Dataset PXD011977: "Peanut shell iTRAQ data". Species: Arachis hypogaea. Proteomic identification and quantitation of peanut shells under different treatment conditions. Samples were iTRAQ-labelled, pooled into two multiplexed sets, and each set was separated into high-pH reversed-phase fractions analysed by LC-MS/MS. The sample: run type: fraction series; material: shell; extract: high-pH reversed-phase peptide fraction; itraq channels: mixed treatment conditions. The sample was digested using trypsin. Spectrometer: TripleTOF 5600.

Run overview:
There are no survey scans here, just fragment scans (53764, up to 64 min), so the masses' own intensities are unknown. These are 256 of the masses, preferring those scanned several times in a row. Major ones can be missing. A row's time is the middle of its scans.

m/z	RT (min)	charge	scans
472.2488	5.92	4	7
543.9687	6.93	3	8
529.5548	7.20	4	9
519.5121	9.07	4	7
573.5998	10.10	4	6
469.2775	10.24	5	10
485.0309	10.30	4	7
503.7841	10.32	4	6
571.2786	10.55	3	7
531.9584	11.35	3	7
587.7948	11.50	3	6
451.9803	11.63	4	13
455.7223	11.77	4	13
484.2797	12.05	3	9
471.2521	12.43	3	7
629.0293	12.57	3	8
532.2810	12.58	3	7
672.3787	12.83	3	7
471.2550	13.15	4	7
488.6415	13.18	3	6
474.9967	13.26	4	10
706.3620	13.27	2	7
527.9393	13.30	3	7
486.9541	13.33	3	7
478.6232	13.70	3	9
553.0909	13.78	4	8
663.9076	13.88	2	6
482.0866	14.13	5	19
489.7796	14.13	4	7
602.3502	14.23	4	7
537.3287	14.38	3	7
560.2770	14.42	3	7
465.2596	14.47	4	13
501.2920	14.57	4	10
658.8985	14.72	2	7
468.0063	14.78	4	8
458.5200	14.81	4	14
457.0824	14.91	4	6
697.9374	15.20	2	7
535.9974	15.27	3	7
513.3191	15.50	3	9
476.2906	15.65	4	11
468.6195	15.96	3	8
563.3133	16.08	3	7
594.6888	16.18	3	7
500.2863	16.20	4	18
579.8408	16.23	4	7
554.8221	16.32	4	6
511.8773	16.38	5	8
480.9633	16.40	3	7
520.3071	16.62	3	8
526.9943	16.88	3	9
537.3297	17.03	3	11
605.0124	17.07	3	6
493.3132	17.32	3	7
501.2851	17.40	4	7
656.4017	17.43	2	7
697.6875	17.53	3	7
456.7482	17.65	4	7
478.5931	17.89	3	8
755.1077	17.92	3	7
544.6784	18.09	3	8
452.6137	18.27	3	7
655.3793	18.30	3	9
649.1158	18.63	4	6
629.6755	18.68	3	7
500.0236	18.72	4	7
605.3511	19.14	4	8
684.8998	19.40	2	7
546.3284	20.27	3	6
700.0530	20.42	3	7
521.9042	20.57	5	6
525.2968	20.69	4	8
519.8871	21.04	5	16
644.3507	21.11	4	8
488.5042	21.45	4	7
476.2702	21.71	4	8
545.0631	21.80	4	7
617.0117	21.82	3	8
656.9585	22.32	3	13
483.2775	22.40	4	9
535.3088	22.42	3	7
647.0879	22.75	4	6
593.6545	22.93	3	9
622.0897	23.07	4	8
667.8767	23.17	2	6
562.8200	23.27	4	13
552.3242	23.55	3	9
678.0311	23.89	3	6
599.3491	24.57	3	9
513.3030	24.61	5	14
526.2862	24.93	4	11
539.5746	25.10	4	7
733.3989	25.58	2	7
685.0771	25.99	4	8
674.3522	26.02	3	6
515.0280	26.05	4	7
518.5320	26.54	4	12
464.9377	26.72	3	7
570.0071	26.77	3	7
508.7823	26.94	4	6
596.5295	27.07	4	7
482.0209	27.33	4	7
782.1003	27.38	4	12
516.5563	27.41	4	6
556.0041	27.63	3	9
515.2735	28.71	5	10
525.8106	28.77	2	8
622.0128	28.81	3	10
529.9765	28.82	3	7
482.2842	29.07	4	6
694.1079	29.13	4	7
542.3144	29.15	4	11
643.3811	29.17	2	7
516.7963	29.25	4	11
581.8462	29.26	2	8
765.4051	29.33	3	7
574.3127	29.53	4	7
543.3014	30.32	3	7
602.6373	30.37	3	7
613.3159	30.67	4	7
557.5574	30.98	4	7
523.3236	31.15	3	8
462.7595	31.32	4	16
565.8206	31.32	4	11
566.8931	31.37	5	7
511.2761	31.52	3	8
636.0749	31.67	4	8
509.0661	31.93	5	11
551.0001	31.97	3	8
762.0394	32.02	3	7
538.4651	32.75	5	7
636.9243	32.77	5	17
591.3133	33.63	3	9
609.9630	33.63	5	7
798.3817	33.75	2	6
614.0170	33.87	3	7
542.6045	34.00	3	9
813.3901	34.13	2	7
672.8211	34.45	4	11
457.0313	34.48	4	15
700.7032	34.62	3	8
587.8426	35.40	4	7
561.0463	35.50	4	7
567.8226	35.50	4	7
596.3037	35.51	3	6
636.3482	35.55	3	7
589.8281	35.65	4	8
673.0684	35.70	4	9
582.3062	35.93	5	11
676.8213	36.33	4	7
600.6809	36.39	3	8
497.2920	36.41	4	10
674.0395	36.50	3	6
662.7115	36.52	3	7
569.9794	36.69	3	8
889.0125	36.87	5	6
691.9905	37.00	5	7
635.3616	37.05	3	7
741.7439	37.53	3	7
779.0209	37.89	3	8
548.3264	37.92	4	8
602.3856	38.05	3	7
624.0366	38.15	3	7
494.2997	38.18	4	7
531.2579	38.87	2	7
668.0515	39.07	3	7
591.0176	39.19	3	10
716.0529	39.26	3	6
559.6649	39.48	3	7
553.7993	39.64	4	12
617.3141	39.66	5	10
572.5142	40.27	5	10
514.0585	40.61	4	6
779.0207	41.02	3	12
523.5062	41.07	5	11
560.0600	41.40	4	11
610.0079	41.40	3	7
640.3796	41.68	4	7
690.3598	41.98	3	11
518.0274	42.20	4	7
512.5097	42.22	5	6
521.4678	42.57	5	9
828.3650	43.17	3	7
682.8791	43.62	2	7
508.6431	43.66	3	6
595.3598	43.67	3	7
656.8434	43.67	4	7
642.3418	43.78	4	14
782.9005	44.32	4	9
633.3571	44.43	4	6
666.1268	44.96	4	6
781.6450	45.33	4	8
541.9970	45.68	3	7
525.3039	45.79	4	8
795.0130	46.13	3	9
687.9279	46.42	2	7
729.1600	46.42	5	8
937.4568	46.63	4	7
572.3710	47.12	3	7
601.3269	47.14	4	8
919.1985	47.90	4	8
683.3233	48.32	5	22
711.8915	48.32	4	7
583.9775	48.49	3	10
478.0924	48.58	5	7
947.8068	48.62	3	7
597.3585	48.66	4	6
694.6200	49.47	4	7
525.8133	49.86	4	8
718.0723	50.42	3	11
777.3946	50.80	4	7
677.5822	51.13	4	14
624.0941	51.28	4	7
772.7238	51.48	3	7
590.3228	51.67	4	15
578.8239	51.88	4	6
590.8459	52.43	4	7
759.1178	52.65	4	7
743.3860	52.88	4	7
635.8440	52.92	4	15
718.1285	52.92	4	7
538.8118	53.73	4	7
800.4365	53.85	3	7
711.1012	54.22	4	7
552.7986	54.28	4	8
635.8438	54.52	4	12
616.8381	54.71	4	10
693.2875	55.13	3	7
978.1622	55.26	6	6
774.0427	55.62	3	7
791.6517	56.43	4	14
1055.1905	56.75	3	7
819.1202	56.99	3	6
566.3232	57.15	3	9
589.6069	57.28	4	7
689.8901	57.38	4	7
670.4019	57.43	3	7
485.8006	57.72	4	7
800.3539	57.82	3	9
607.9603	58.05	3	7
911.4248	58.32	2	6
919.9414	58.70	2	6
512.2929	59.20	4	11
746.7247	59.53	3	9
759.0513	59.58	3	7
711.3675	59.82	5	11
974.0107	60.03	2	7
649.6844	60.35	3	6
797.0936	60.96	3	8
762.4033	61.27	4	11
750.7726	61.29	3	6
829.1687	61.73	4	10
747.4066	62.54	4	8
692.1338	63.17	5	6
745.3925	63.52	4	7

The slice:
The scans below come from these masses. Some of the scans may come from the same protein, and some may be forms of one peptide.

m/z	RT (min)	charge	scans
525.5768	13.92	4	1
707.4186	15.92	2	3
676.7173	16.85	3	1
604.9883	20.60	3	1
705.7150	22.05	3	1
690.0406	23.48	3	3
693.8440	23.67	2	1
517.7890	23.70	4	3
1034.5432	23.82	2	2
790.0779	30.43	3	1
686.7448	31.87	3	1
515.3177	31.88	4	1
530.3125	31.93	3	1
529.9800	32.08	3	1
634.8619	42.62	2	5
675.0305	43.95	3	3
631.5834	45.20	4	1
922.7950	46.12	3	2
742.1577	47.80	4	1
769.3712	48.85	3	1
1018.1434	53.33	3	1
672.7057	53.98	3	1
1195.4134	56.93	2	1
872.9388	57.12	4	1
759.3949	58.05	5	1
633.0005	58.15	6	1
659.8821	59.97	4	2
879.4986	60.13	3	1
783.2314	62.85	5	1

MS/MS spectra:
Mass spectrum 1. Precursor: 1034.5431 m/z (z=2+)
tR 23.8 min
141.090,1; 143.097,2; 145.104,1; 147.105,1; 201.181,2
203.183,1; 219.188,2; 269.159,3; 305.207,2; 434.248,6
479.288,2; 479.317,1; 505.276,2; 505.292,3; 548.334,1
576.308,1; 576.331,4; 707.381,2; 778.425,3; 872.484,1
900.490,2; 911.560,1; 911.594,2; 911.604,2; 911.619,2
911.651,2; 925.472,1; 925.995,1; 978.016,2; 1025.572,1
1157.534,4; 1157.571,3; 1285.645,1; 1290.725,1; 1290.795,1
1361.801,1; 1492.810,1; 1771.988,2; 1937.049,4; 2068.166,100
Peak annotations: 269.159: y2 +HI; 911.594: y5 +K[+304.2054]PI; 1290.725: y8 +TYD; 1492.810: y10 +MA; 434.248: b1 +[+304.2054]-E; 505.292: b2 +A; 576.331: b3 +A; 707.381: b4 +M; 1157.534: b8; 900.490: b11²⁺ +K[+304.2054]PI; 1937.049: b12 +H; 548.334: a3; 1025.572: p-H2O²⁺
Proposed peptide: [+304.2054]-EAAMATYDK[+304.2054]PIHI 99%
From: Dihydrolipoyl dehydrogenase (Ahy_B01g055422, A0A445AW73)

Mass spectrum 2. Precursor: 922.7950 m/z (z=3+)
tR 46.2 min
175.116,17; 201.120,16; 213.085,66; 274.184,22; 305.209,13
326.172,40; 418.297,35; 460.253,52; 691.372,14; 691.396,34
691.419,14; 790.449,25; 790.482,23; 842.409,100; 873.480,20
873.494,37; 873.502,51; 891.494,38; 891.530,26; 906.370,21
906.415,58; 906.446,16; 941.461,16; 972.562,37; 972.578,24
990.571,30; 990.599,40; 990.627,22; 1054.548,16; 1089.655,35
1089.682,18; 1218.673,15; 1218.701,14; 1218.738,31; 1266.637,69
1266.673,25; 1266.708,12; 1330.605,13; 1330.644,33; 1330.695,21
Peak annotations: 175.116: y1 +R; 274.184: y2 +V; 460.253: y4 +GE; 906.415: y8; 1330.644: y12; 418.297: b1 +[+304.2054]-I; 691.396: b4 +GSE; 790.449: b5 +V; 891.494: b6 +T; 990.571: b7 +V; 1089.655: b8 +V; 1218.701: b9 +E; 1054.548: y10-CH4SO; 1266.637: y12-CH4SO; 873.502: b6-H2O; 972.562: b7-H2O; 326.172: internal PDI
Proposed peptide: [+304.2054]-IGSEVTVVEFAPDIVPSM[+15.9949]DGEVR 99%
From: Dihydrolipoyl dehydrogenase (Ahy_B01g055422, A0A445AW73)

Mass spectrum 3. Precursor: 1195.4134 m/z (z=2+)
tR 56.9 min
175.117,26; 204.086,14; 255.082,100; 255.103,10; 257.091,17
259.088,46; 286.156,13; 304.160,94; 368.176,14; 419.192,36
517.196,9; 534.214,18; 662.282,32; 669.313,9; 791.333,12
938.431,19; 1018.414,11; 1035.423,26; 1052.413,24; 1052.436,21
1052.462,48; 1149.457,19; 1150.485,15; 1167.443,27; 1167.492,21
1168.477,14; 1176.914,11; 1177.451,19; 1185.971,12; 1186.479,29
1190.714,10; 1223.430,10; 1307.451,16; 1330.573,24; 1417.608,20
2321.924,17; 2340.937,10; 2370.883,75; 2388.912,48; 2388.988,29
Peak annotations: none
Proposed peptide: no peptide assigned

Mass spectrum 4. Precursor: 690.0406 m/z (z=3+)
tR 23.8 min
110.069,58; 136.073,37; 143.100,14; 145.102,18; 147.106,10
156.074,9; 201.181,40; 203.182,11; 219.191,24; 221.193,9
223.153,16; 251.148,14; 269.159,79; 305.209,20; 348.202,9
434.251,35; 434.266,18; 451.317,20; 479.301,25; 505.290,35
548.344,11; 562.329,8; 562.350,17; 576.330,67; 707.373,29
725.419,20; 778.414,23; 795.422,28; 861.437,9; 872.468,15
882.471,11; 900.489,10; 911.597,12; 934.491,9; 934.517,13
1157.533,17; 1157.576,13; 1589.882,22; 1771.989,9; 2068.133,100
Same neutral mass as scan 1, in a different charge state and at about the same time. The peaks in common include scan 1's b1, b2, b3, b4, b8, b11²⁺, y2 and y5.
Peak annotations: 269.159: y2 +HI; 479.301: y4 +PI; 911.597: y5 +K[+304.2054]; 434.251: b1 +[+304.2054]-E; 505.290: b2 +A; 576.330: b3 +A; 707.373: b4 +M; 778.414: b5 +A; 1157.533: b8 +TYD; 795.422: b9²⁺ +K[+304.2054]; 900.489: b11²⁺ +PI; 251.148: y2-H2O; 861.437: b6-H2O; 548.344: a3; 2068.133: p; 348.202: internal PIH; 110.069: Imm-H; 136.073: Imm-Y; 305.209: whole tag
Proposed peptide: [+304.2054]-EAAMATYDK[+304.2054]PIHI 99%
From: Dihydrolipoyl dehydrogenase (Ahy_B01g055422, A0A445AW73)

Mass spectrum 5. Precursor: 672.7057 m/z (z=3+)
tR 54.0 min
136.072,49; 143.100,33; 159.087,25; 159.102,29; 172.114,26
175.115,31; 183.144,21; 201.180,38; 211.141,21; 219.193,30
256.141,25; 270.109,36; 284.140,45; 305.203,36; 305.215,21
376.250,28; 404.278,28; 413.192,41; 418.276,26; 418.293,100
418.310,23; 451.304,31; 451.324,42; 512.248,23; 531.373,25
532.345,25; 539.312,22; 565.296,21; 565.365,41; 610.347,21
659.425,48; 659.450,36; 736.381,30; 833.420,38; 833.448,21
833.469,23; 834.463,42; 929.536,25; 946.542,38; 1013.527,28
Peak annotations: 175.115: y1 +R; 736.381: y5; 833.420: y6 +P; 418.293: b1 +[+304.2054]-I; 531.373: b2 +L; 659.450: b3 +Q
Proposed peptide: [+304.2054]-ILQPDGAAIPWEVFR 90%
From: RNA-directed DNA polymerase (Ahy_B08g091077, A0A444Y1C0)

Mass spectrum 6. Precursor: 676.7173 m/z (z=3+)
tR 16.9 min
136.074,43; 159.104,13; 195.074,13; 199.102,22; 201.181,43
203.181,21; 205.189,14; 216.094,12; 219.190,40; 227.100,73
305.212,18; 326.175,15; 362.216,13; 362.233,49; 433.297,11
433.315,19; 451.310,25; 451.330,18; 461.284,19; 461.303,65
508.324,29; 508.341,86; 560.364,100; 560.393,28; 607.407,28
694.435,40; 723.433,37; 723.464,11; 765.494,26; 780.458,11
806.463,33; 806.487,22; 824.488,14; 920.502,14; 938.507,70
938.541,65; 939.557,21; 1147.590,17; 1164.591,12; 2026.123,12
Peak annotations: 451.310: y1 +K[+304.2054]; 508.341: y2 +G; 607.407: y3 +V; 694.435: y4 +S; 362.233: b1 +[+304.2054]-G; 461.303: b2 +V; 560.364: b3 +V; 723.433: b4 +Y; 824.488: b5 +T; 938.541: b6 +N; 806.463: b5-H2O; 920.502: b6-H2O; 1147.590: b8-NH3; 433.315: a2; 227.100: internal PE; 136.074: Imm-Y; 305.212: whole tag
Proposed peptide: [+304.2054]-GVVYTNPEVASVGK[+304.2054] 99%
From: Dihydrolipoyl dehydrogenase (Ahy_B01g055422, A0A445AW73)

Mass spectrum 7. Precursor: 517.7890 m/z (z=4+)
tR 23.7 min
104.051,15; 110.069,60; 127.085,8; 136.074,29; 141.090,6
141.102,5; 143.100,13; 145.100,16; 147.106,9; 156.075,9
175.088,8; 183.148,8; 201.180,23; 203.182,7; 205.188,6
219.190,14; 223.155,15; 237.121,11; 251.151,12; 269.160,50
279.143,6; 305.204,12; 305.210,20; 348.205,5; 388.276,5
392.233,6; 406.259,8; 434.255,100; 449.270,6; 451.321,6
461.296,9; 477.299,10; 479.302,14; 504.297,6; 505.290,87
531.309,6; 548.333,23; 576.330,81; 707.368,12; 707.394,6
Same neutral mass as scan 4, at another charge and at about the same time. Shared peaks include that scan's b1, b2, b3, b4, y2 and y4.
Peak annotations: 269.160: y2 +HI; 479.302: y4 +PI; 434.255: b1 +[+304.2054]-E; 505.290: b2 +A; 576.330: b3 +A; 707.368: b4 +M; 251.151: y2-H2O; 406.259: a1; 477.299: a2; 548.333: a3; 348.205: internal PIH; 104.051: Imm-M; 110.069: Imm-H; 136.074: Imm-Y; 305.210: whole tag
Proposed peptide: [+304.2054]-EAAMATYDK[+304.2054]PIHI 99%
From: Dihydrolipoyl dehydrogenase (Ahy_B01g055422, A0A445AW73)

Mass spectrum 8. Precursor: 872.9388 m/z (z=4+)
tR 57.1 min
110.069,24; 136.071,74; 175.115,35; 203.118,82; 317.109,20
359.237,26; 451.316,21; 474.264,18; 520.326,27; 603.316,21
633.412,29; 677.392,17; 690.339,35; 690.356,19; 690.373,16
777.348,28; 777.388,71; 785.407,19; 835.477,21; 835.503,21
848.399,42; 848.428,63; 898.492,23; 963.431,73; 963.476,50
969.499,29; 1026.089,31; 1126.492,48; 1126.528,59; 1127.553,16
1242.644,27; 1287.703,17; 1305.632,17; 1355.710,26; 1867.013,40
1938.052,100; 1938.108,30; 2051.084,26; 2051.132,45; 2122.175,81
Peak annotations: 359.237: y3 +IAR; 474.264: y4 +D; 603.316: y5 +E; 690.339: y6 +S; 777.388: y7 +S; 848.399: y8 +A; 963.431: y9 +D; 1126.492: y10 +Y; 520.326: b5; 633.412: b6 +I; 835.477: b8 +MA; 898.492: b17²⁺; 1867.013: b18 +A; 1938.052: b19 +A; 969.499: b19²⁺; 2051.132: b20 +I; 2122.175: b21 +A; 110.069: Imm-H
Proposed peptide: ILGVHIMAPNAGELIHEAAIALQYDASSEDIAR 99%
From: Dihydrolipoyl dehydrogenase (Ahy_B01g055422, A0A445AW73)

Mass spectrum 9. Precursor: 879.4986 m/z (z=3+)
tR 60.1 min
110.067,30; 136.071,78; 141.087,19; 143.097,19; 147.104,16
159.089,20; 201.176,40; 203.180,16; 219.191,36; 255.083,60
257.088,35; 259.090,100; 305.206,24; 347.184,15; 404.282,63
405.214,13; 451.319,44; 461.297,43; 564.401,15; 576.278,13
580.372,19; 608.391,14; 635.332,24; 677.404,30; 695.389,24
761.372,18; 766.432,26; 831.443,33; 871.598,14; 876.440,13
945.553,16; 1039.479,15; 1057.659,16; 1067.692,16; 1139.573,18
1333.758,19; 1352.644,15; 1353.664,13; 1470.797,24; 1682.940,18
Peak annotations: 451.319: y1 +K[+304.2054]; 564.401: y2 +L; 1067.692: y6; 635.332: b3 +[+304.2054]-SEN; 831.443: b5 +PV; 1470.797: b10; 1682.940: b12 +VL
Proposed peptide: [+304.2054]-SENPVILFEHVLLYNLK[+304.2054] 90%
From: pyruvate dehydrogenase (acetyl-transferring) (Ahy_B03g061890, A0A444ZSC1)

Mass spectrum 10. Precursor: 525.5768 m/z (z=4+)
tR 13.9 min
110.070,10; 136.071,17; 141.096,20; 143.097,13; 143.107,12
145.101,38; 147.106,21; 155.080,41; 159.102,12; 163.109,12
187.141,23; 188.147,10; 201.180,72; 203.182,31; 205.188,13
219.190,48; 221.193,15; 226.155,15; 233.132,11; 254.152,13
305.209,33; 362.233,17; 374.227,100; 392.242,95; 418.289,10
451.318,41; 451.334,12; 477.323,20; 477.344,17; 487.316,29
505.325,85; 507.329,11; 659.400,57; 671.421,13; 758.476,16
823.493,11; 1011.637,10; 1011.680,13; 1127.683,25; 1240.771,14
Peak annotations: 451.318: y1 +K[+304.2054]; 1127.683: y4 +DEK[+304.2054]; 1240.771: y5 +I; 671.421: y6²⁺ +T; 392.242: b1 +[+304.2054]-S; 505.325: b2 +L; 659.400: b4 +PG; 758.476: b5 +V; 487.316: b2-H2O
Proposed peptide: [+304.2054]-SLPGVTIDEK[+304.2054]K[+304.2054] 99%
From: Dihydrolipoyl dehydrogenase (Ahy_B01g055422, A0A445AW73)

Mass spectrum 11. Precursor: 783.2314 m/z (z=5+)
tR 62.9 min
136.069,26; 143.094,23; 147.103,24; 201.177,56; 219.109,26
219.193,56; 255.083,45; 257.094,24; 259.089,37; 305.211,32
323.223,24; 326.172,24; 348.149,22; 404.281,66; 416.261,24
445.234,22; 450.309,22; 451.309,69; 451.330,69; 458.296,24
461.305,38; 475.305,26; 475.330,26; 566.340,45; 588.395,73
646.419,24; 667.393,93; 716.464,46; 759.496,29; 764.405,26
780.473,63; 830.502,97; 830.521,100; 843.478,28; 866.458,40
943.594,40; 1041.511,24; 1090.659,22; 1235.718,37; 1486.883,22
Peak annotations: 566.340: y2 +DK[+304.2054]; 667.393: y3 +T; 780.473: y4 +I; 404.281: b1 +[+304.2054]-V; 588.395: b3 +AL; 716.464: b4 +Q; 830.502: b5 +N; 943.594: b6 +I; 1090.659: b7 +F; 1486.883: b11-H2O; 764.405: internal ESK[+304.2054]D; 305.211: whole tag
Proposed peptide: [+304.2054]-VALQNIFAETLVESK[+304.2054]DEFIQTFITDK[+304.2054] 90%
From: histone acetyltransferase (Ahy_A03g011405, A0A445DQM7)

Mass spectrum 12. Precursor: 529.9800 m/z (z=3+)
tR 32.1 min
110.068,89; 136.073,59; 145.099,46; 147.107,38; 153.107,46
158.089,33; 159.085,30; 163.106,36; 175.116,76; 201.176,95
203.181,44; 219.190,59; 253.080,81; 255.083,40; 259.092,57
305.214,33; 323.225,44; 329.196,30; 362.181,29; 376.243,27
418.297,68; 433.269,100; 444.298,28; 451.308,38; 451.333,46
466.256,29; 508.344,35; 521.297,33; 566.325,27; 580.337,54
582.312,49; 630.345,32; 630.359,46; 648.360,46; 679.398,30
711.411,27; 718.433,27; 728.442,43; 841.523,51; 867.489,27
Peak annotations: 175.116: y1 +R; 728.442: y6; 841.523: y7 +I; 433.269: b1 +[+304.2054]-Q; 648.360: b3 +QS; 158.089: y1-NH3; 711.411: y6-NH3; 630.345: b3-H2O; 305.214: whole tag
Proposed peptide: [+304.2054]-QQSVIQQLIAR 99%
From: glutamine--fructose-6-phosphate transaminase (isomerizing) (Ahy_A04g018020, A0A445DCM2)

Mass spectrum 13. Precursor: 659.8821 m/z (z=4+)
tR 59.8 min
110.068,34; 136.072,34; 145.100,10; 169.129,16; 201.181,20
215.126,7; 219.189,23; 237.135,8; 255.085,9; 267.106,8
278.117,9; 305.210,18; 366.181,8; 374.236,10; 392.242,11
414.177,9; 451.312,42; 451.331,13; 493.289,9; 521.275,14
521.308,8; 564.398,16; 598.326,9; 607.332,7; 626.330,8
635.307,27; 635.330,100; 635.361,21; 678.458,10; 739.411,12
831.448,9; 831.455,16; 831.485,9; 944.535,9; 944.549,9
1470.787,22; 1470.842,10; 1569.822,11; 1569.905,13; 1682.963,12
Same neutral mass as scan 9, at another charge and at about the same time. Shared peaks include that scan's b3, b5, b10, b12, y1 and y2.
Peak annotations: 451.312: y1 +K[+304.2054]; 564.398: y2 +L; 678.458: y3 +N; 392.242: b1 +[+304.2054]-S; 635.330: b3 +EN; 831.448: b5 +PV; 944.535: b6 +I; 1470.787: b10; 1682.963: b12 +VL; 944.549: y13-NH3²⁺; 493.289: a2; 607.332: a3; 414.177: internal FEH; 305.210: whole tag
Proposed peptide: [+304.2054]-SENPVILFEHVLLYNLK[+304.2054] 99%
From: pyruvate dehydrogenase (acetyl-transferring) (Ahy_B03g061890, A0A444ZSC1)

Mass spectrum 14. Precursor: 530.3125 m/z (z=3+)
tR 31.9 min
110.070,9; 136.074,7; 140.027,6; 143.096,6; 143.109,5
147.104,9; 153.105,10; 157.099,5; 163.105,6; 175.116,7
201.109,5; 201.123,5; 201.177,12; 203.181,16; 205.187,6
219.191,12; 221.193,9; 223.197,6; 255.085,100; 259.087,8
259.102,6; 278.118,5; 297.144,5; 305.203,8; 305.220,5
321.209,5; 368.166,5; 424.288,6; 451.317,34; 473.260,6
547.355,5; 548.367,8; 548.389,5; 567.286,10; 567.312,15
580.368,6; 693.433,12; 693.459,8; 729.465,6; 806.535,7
Peak annotations: none
Proposed peptide: unassigned

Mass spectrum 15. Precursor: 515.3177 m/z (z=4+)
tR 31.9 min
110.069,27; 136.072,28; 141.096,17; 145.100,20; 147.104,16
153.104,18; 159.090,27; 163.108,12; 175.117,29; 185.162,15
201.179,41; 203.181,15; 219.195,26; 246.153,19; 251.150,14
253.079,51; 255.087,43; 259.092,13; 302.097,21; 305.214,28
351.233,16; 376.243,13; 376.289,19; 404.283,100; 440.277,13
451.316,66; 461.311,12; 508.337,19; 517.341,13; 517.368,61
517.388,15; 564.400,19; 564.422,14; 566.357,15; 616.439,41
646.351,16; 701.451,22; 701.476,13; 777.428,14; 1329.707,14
Peak annotations: 451.316: y1 +K[+304.2054]; 564.400: y2 +L; 701.451: y3 +H; 351.233: y3²⁺; 1329.707: y9; 404.283: b1 +[+304.2054]-V; 517.368: b2 +L; 616.439: b3 +V; 376.289: a1; 302.097: internal EDG; 110.069: Imm-H; 305.214: whole tag
Proposed peptide: [+304.2054]-VLVIEDGEVVHLK[+304.2054] 99%
From: glutamine--fructose-6-phosphate transaminase (isomerizing) (Ahy_A04g018020, A0A445DCM2)

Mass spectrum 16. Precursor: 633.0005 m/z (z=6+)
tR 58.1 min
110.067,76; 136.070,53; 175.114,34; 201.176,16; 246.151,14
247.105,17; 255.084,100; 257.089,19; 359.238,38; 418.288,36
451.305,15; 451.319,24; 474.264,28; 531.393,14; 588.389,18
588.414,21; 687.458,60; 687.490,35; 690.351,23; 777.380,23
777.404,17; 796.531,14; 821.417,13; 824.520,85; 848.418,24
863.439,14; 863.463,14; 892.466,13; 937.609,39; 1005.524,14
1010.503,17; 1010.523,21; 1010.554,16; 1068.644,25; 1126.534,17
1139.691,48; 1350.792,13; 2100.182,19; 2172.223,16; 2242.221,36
Compared with scan 8, the neutral mass is about 304.23 Da heavier. Recurring here: scan 8's y3, y4, y6, y7 and y8. Moved by the same mass: scan 8's b8 to 1139.691.
Peak annotations: 359.238: y3 +IAR; 474.264: y4 +D; 690.351: y6 +SE; 777.380: y7 +S; 848.418: y8 +A; 588.414: b3 +[+304.2054]-ILG; 687.458: b4 +V; 824.520: b5 +H; 937.609: b6 +I; 1068.644: b7 +M; 1139.691: b8 +A; 1350.792: b10 +PN; 2100.182: b17; 2242.221: b19 +AA; 796.531: a5
Proposed peptide: [+304.2054]-ILGVHIMAPNAGELIHEAAIALQYDASSEDIAR 90%
From: Dihydrolipoyl dehydrogenase (Ahy_B01g055422, A0A445AW73)

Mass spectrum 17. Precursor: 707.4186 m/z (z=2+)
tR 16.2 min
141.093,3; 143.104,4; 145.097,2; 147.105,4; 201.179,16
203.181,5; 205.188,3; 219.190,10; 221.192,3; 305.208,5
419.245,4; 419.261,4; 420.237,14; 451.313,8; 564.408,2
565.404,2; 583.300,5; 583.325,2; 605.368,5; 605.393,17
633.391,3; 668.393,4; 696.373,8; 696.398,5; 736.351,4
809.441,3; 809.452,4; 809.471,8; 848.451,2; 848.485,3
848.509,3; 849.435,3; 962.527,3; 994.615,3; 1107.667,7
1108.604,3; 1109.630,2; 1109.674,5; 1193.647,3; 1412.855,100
Peak annotations: 451.313: y1 +K[+304.2054]; 605.393: y3 +PG; 994.615: y6 +YII; 420.237: b1 +[+304.2054]-D; 583.300: b2 +Y; 696.398: b3 +I; 809.471: b4 +I; 668.393: a3
Proposed peptide: [+304.2054]-DYIIPGK[+304.2054] 99%
From: Uncharacterized protein (Ahy_A08g037506, A0A445BR37)

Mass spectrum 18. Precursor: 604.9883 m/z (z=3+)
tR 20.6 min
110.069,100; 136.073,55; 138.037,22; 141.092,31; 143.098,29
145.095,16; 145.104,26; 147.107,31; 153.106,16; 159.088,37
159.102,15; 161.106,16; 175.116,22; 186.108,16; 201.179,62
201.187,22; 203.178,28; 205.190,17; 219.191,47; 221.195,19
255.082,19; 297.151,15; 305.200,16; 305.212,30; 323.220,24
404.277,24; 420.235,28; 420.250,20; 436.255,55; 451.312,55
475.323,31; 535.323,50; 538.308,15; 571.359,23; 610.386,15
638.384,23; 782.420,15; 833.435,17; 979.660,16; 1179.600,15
Peak annotations: 175.116: y1 +R; 538.308: y4 +LYS; 833.435: y7 +TGH; 436.255: b1 +[+304.2054]-M; 535.323: b2 +V; 110.069: Imm-H; 136.073: Imm-Y; 305.212: whole tag
Proposed peptide: [+304.2054]-MVVGSMATGHLYSR 90%
From: histone acetyltransferase (Ahy_A03g011405, A0A445DQM7)

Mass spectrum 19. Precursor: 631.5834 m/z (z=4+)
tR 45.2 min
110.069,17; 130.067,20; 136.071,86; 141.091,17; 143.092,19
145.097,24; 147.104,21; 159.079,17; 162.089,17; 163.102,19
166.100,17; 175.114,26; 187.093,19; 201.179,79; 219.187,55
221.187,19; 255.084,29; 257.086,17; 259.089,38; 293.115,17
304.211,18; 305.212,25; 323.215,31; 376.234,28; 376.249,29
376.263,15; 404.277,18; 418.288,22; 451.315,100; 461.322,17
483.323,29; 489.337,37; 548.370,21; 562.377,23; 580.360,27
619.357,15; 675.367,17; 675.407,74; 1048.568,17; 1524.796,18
Peak annotations: 451.315: y1 +K[+304.2054]; 376.249: b1 +[+304.2054]-A; 489.337: b2 +L; 675.407: b4 +AD; 1048.568: b7 +PFE; 305.212: whole tag
Proposed peptide: [+304.2054]-ALADPFEYEAYIEQQK[+304.2054] 90%
From: Nucleolar protein (Ahy_B09g098605, A0A444XRL8)

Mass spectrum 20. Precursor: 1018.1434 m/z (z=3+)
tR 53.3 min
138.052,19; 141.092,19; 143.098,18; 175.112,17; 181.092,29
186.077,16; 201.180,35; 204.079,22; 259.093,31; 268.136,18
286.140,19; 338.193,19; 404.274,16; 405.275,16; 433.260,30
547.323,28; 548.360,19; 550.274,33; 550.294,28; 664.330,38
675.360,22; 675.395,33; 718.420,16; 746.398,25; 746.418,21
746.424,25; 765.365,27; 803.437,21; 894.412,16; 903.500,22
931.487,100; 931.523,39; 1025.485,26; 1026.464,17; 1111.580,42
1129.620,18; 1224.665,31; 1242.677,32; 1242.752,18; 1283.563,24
Peak annotations: 550.274: y4; 664.330: y5 +N; 765.365: y6 +T; 894.412: y7 +E; 1283.563: y10 +EEM; 547.323: b2 +[+304.2054]-QN; 675.360: b3 +Q; 746.418: b4 +A; 803.437: b5 +G; 931.487: b6 +Q; 1242.677: b9 +PTI; 1111.580: b8-H2O; 1224.665: b9-H2O; 405.275: a1; 718.420: a4; 903.500: a6; 259.093: internal EE; 286.140: internal PST
Proposed peptide: [+304.2054]-QNQAGQPTIPSTIEEEMETNPFMR 90%
From: hydroxyacylglutathione hydrolase (Ahy_A10g048859, A0A445B630)

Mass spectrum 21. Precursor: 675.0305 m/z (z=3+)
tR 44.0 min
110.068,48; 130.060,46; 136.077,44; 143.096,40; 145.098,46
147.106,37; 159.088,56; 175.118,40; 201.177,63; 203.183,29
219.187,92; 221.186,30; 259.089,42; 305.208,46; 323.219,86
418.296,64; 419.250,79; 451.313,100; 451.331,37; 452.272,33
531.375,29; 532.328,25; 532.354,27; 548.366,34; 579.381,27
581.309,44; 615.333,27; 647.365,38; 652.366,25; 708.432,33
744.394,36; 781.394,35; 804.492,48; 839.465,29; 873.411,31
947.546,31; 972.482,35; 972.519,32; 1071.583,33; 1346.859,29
Peak annotations: 451.313: y1 +K[+304.2054]; 579.381: y2 +Q; 708.432: y3 +E; 839.465: y4 +M; 615.333: b2 +[+304.2054]-YF; 744.394: b3 +E; 972.482: b5 +EV; 1071.583: b6 +V; 136.077: Imm-Y
Proposed peptide: [+304.2054]-YFEEVVLMEQK[+304.2054] 99%
From: Uncharacterized protein (Ahy_B06g082802, A0A444YNX6)

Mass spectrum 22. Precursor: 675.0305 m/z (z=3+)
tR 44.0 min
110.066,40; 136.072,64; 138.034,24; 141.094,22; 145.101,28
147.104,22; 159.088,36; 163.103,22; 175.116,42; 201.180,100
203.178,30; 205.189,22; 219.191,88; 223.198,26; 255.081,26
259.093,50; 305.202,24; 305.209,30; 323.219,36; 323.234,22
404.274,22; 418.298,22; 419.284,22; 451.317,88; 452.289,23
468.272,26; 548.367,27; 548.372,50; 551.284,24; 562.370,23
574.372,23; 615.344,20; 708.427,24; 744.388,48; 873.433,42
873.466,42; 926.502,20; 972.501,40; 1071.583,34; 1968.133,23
Same precursor as scan 21 and at about the same time. Shared peaks include scan 21's b2, b3, b5, b6, y1 and y3.
Peak annotations: 451.317: y1 +K[+304.2054]; 708.427: y3 +EQ; 468.272: b1 +[+304.2054]-Y; 615.344: b2 +F; 744.388: b3 +E; 873.433: b4 +E; 972.501: b5 +V; 1071.583: b6 +V
Proposed peptide: [+304.2054]-YFEEVVLMEQK[+304.2054] 99%
From: Uncharacterized protein (Ahy_B06g082802, A0A444YNX6)

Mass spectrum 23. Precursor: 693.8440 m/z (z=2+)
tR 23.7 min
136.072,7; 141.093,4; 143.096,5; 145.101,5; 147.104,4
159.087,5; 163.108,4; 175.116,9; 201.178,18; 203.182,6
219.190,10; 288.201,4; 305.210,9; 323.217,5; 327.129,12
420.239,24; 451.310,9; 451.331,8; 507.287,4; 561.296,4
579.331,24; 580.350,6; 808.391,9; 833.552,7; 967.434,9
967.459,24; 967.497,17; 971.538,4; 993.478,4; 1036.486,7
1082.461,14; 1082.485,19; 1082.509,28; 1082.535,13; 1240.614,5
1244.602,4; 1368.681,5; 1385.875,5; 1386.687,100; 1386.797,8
Peak annotations: none
Proposed peptide: no reliable match

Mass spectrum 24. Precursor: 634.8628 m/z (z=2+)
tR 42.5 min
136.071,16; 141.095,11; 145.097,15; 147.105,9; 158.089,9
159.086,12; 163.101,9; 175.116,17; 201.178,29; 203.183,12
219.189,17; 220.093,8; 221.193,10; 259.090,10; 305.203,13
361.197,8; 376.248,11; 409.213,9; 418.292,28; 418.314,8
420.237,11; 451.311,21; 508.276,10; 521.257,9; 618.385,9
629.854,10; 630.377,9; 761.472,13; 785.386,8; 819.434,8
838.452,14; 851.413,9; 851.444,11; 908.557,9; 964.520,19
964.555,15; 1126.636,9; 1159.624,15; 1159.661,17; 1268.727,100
Peak annotations: 175.116: y1 +R; 361.197: y2 +W; 508.276: y3 +F; 851.444: y6 +TLE; 418.292: b1 +[+304.2054]-L; 761.472: b4 +TLE; 908.557: b5 +F; 1268.727: p
Proposed peptide: [+304.2054]-LTLEFWR 90%
From: Protein kinase domain-containing protein (Ahy_B08g090713, A0A444Y0H8)

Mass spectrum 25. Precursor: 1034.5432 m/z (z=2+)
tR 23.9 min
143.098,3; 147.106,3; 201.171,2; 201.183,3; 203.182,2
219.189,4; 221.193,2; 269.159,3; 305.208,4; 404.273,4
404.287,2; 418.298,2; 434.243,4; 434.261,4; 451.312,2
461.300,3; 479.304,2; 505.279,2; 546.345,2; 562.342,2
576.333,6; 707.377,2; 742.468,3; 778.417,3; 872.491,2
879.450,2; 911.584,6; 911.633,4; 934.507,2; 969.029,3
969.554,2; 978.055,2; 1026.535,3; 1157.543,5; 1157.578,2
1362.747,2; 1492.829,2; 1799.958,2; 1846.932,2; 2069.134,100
The same precursor as scan 1 and at about the same time. Recurring here: that scan's b3, b4, b8, y2, y5 and y10.
Peak annotations: 269.159: y2 +HI; 479.304: y4 +PI; 911.584: y5 +K[+304.2054]; 1492.829: y10; 434.261: b1 +[+304.2054]-E; 576.333: b3 +AA; 707.377: b4 +M; 778.417: b5 +A; 879.450: b6 +T; 1157.543: b8 +YD; 1799.958: b11 +K[+304.2054]PI; 969.029: b12²⁺ +H
Proposed peptide: [+304.2054]-EAAMATYDK[+304.2054]PIHI 99%
From: Dihydrolipoyl dehydrogenase (Ahy_B01g055422, A0A445AW73)

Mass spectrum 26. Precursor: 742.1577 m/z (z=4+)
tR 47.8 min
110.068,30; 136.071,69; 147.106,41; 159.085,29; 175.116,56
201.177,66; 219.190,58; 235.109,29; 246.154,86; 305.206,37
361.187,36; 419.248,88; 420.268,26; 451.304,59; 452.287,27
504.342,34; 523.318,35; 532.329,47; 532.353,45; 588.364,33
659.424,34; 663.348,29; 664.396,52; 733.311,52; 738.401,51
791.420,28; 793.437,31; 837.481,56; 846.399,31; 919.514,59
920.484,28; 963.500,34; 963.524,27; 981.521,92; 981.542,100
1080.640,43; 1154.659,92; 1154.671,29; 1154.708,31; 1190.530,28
Peak annotations: 659.424: y3 +AHK[+304.2054]; 1154.671: y8; 452.287: b1 +[+304.2054]-F; 523.318: b2 +A; 738.401: b4 +TN; 837.481: b5 +V; 981.521: b7 +SG; 963.524: b7-H2O
Proposed peptide: [+304.2054]-FATNVSGVYAIGDVIPGPMLAHK[+304.2054] 90%
From: Dihydrolipoyl dehydrogenase (Ahy_B01g055422, A0A445AW73)
Another precursor seems to contribute: [+304.2054]-NLMQQLSQELEQDDAR [z=3] - 361.187: y3; 733.311: y6; 846.399: y7; 1190.530: y10

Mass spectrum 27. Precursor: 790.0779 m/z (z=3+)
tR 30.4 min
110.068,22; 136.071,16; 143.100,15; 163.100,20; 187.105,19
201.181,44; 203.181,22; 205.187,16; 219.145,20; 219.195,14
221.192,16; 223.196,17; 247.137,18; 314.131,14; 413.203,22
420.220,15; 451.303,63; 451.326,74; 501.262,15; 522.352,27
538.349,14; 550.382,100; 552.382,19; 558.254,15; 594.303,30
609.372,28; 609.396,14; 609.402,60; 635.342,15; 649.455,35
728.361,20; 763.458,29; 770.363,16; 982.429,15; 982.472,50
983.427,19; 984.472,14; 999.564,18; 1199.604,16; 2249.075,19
Peak annotations: 451.326: y1 +K[+304.2054]; 550.382: y2 +V; 649.455: y3 +V; 728.361: b7-H2O; 219.145: a2; 413.203: internal PSEV
Proposed peptide: FVSPSEVSVETLDGGNTVVK[+304.2054] 60%; alternatively none of these 40%
From: Dihydrolipoyl dehydrogenase (Ahy_B01g055422, A0A445AW73), if the peptide is right

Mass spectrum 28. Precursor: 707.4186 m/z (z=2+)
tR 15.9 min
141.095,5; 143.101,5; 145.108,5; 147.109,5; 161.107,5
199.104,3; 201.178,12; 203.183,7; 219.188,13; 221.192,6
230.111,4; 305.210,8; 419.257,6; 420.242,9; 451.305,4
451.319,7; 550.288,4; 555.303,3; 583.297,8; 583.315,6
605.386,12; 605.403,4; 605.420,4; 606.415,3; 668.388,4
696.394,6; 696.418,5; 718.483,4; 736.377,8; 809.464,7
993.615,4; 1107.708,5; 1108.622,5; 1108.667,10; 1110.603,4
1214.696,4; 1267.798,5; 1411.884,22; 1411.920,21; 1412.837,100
Same precursor as scan 17 and at about the same time. Shared peaks include that scan's b1, b2, b3, b4, y1 and y3.
Peak annotations: 451.319: y1 +K[+304.2054]; 605.386: y3 +PG; 718.483: y4 +I; 420.242: b1 +[+304.2054]-D; 583.297: b2 +Y; 696.394: b3 +I; 809.464: b4 +I; 555.303: a2; 668.388: a3
Proposed peptide: [+304.2054]-DYIIPGK[+304.2054] 95%
From: Uncharacterized protein (Ahy_A08g037506, A0A445BR37)

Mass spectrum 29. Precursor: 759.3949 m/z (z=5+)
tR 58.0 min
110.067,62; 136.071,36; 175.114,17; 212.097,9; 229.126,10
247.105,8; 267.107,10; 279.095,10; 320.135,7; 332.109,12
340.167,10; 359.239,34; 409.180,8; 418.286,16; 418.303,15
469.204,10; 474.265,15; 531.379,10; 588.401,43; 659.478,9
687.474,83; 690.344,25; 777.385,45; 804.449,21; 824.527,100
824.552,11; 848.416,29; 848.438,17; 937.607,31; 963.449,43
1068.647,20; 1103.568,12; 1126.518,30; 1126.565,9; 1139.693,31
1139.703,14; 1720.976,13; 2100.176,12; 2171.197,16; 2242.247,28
Same neutral mass as scan 16, at another charge and at about the same time. Shared peaks include that scan's b8, b17, b19, y3, y4, y6, y7 and y8.
Peak annotations: 359.239: y3 +IAR; 474.265: y4 +D; 690.344: y6 +SE; 777.385: y7 +S; 848.416: y8 +A; 963.449: y9 +D; 1126.518: y10 +Y; 418.303: b1 +[+304.2054]-I; 531.379: b2 +L; 588.401: b3 +G; 687.474: b4 +V; 824.527: b5 +H; 937.607: b6 +I; 1068.647: b7 +M; 1139.693: b8 +A; 804.449: b13²⁺; 1720.976: b14 +L; 2100.176: b17 +IHE; 2171.197: b18 +A; 2242.247: b19 +A; 229.126: y2-NH3; 659.478: a4; 332.109: internal SED; 469.204: internal PNAGE
Proposed peptide: [+304.2054]-ILGVHIMAPNAGELIHEAAIALQYDASSEDIAR 99%
From: Dihydrolipoyl dehydrogenase (Ahy_B01g055422, A0A445AW73)

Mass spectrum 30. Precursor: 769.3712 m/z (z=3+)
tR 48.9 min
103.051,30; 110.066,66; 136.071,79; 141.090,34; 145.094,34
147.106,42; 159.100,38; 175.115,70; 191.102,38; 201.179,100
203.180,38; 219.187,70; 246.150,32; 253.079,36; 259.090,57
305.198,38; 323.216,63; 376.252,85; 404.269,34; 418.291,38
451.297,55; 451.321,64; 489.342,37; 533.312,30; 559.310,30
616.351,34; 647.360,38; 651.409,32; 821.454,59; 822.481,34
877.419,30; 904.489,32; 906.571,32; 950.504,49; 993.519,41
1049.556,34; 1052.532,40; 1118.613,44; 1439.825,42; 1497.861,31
Peak annotations: 559.310: y5; 616.351: y6 +G; 993.519: y9 +FET; 418.291: b1 +[+304.2054]-I; 647.360: b3 +DN; 1052.532: b6 +FEE
Proposed peptide: [+304.2054]-IDNFEEFNFETGLAEAR 90%
From: Uncharacterized protein (Ahy_A03g011358, A0A445DQH3)

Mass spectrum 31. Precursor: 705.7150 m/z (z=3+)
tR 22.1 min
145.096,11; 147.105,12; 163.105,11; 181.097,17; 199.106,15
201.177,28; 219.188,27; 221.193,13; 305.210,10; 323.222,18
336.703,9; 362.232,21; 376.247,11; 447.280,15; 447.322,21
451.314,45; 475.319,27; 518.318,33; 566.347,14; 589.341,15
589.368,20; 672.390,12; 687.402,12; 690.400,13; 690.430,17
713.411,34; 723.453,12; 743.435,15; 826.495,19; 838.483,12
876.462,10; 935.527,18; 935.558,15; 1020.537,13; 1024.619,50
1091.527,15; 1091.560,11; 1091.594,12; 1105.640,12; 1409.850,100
Peak annotations: 451.314: y1 +K[+304.2054]; 566.347: y2 +D; 713.411: y3 +F; 826.495: y4 +I; 376.247: b1 +[+304.2054]-A; 447.280: b2 +A; 518.318: b3 +A; 589.368: b4 +A; 690.400: b5 +T; 876.462: b7 +AD; 1020.537: b9 +SG; 1091.560: b10 +A; 672.390: b5-H2O; 743.435: b6-H2O; 305.210: whole tag
Proposed peptide: [+304.2054]-AAAATADSGAPTIFDK[+304.2054] 99%
From: HIT domain-containing protein (Ahy_B04g070775, A0A444ZIX8)

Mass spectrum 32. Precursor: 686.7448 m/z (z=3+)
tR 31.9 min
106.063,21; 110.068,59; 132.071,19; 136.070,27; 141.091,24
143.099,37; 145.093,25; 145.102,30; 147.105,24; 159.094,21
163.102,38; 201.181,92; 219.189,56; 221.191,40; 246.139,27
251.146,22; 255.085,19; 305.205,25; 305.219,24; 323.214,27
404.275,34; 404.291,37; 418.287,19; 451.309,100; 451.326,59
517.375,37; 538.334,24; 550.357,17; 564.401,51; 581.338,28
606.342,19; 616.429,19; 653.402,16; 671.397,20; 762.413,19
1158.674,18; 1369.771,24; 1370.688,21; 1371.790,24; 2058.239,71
The same neutral mass as scan 15, in a different charge state and at about the same time. The peaks in common include scan 15's b1, b2, b3, y1 and y2.
Peak annotations: 451.326: y1 +K[+304.2054]; 564.401: y2 +L; 404.275: b1 +[+304.2054]-V; 517.375: b2 +L; 616.429: b3 +V; 2058.239: p
Proposed peptide: [+304.2054]-VLVIEDGEVVHLK[+304.2054] 90%
From: glutamine--fructose-6-phosphate transaminase (isomerizing) (Ahy_A04g018020, A0A445DCM2)

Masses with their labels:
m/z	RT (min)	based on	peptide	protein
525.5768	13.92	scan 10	[+304.2054]-SLPGVTIDEK[+304.2054]K[+304.2054]	Dihydrolipoyl dehydrogenase (A0A445AW73)
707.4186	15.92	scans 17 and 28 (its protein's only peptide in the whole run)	[+304.2054]-DYIIPGK[+304.2054]	Uncharacterized protein (A0A445BR37) (rests on one peptide)
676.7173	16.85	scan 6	[+304.2054]-GVVYTNPEVASVGK[+304.2054]	Dihydrolipoyl dehydrogenase (A0A445AW73)
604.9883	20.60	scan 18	[+304.2054]-MVVGSMATGHLYSR	histone acetyltransferase (A0A445DQM7)
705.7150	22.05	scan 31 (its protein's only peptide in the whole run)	[+304.2054]-AAAATADSGAPTIFDK[+304.2054]	HIT domain-containing protein (A0A444ZIX8) (rests on one peptide)
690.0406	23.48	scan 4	[+304.2054]-EAAMATYDK[+304.2054]PIHI	Dihydrolipoyl dehydrogenase (A0A445AW73)
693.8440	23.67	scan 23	unknown	-
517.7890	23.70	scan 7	[+304.2054]-EAAMATYDK[+304.2054]PIHI	Dihydrolipoyl dehydrogenase (A0A445AW73)
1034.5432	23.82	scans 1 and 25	[+304.2054]-EAAMATYDK[+304.2054]PIHI	Dihydrolipoyl dehydrogenase (A0A445AW73)
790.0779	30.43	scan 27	FVSPSEVSVETLDGGNTVVK[+304.2054] (uncertain)	Dihydrolipoyl dehydrogenase (A0A445AW73), if the peptide is right
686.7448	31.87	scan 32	[+304.2054]-VLVIEDGEVVHLK[+304.2054]	glutamine--fructose-6-phosphate transaminase (isomerizing) (A0A445DCM2)
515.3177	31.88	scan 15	[+304.2054]-VLVIEDGEVVHLK[+304.2054]	glutamine--fructose-6-phosphate transaminase (isomerizing) (A0A445DCM2)
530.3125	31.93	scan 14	unknown	-
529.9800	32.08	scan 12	[+304.2054]-QQSVIQQLIAR	glutamine--fructose-6-phosphate transaminase (isomerizing) (A0A445DCM2)
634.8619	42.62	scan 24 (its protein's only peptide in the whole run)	[+304.2054]-LTLEFWR	Protein kinase domain-containing protein (A0A444Y0H8) (rests on one peptide)
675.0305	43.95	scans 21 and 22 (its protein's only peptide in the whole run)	[+304.2054]-YFEEVVLMEQK[+304.2054]	Uncharacterized protein (A0A444YNX6) (rests on one peptide)
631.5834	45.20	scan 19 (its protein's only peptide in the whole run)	[+304.2054]-ALADPFEYEAYIEQQK[+304.2054]	Nucleolar protein (A0A444XRL8) (rests on one peptide)
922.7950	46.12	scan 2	[+304.2054]-IGSEVTVVEFAPDIVPSM[+15.9949]DGEVR	Dihydrolipoyl dehydrogenase (A0A445AW73)
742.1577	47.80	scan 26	[+304.2054]-FATNVSGVYAIGDVIPGPMLAHK[+304.2054]	Dihydrolipoyl dehydrogenase (A0A445AW73)
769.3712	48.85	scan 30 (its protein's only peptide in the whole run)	[+304.2054]-IDNFEEFNFETGLAEAR	Uncharacterized protein (A0A445DQH3) (rests on one peptide)
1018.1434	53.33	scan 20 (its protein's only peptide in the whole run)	[+304.2054]-QNQAGQPTIPSTIEEEMETNPFMR	hydroxyacylglutathione hydrolase (A0A445B630) (rests on one peptide)
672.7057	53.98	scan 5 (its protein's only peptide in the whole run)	[+304.2054]-ILQPDGAAIPWEVFR	RNA-directed DNA polymerase (A0A444Y1C0) (rests on one peptide)
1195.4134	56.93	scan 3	unknown	-
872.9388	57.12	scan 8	ILGVHIMAPNAGELIHEAAIALQYDASSEDIAR	Dihydrolipoyl dehydrogenase (A0A445AW73)
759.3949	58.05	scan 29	[+304.2054]-ILGVHIMAPNAGELIHEAAIALQYDASSEDIAR	Dihydrolipoyl dehydrogenase (A0A445AW73)
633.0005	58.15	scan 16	[+304.2054]-ILGVHIMAPNAGELIHEAAIALQYDASSEDIAR	Dihydrolipoyl dehydrogenase (A0A445AW73)
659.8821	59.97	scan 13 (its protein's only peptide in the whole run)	[+304.2054]-SENPVILFEHVLLYNLK[+304.2054]	pyruvate dehydrogenase (acetyl-transferring) (A0A444ZSC1) (rests on one peptide)
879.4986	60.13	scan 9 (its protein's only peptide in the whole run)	[+304.2054]-SENPVILFEHVLLYNLK[+304.2054]	pyruvate dehydrogenase (acetyl-transferring) (A0A444ZSC1) (rests on one peptide)
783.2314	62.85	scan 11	[+304.2054]-VALQNIFAETLVESK[+304.2054]DEFIQTFITDK[+304.2054]	histone acetyltransferase (A0A445DQM7)

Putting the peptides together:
- Scans 1, 2, 4, 6, 7, 8, 10, 16, 25, 26 and 29: 6 peptides of Dihydrolipoyl dehydrogenase (Ahy_B01g055422, A0A445AW73). These scans cover residues 192-202, 238-260, 344-366, 392-405, 451-483 and 497-509 of its 509 residues. Scan 27 may belong here too.
- Scans 11 and 18: 2 peptides of histone acetyltransferase (Ahy_A03g011405, A0A445DQM7). These scans cover residues 110-135 and 177-190 of its 474 residues.
- Scans 12, 15 and 32: 2 peptides of glutamine--fructose-6-phosphate transaminase (isomerizing) (Ahy_A04g018020, A0A445DCM2). These scans cover residues 269-281 and 611-621 of its 692 residues.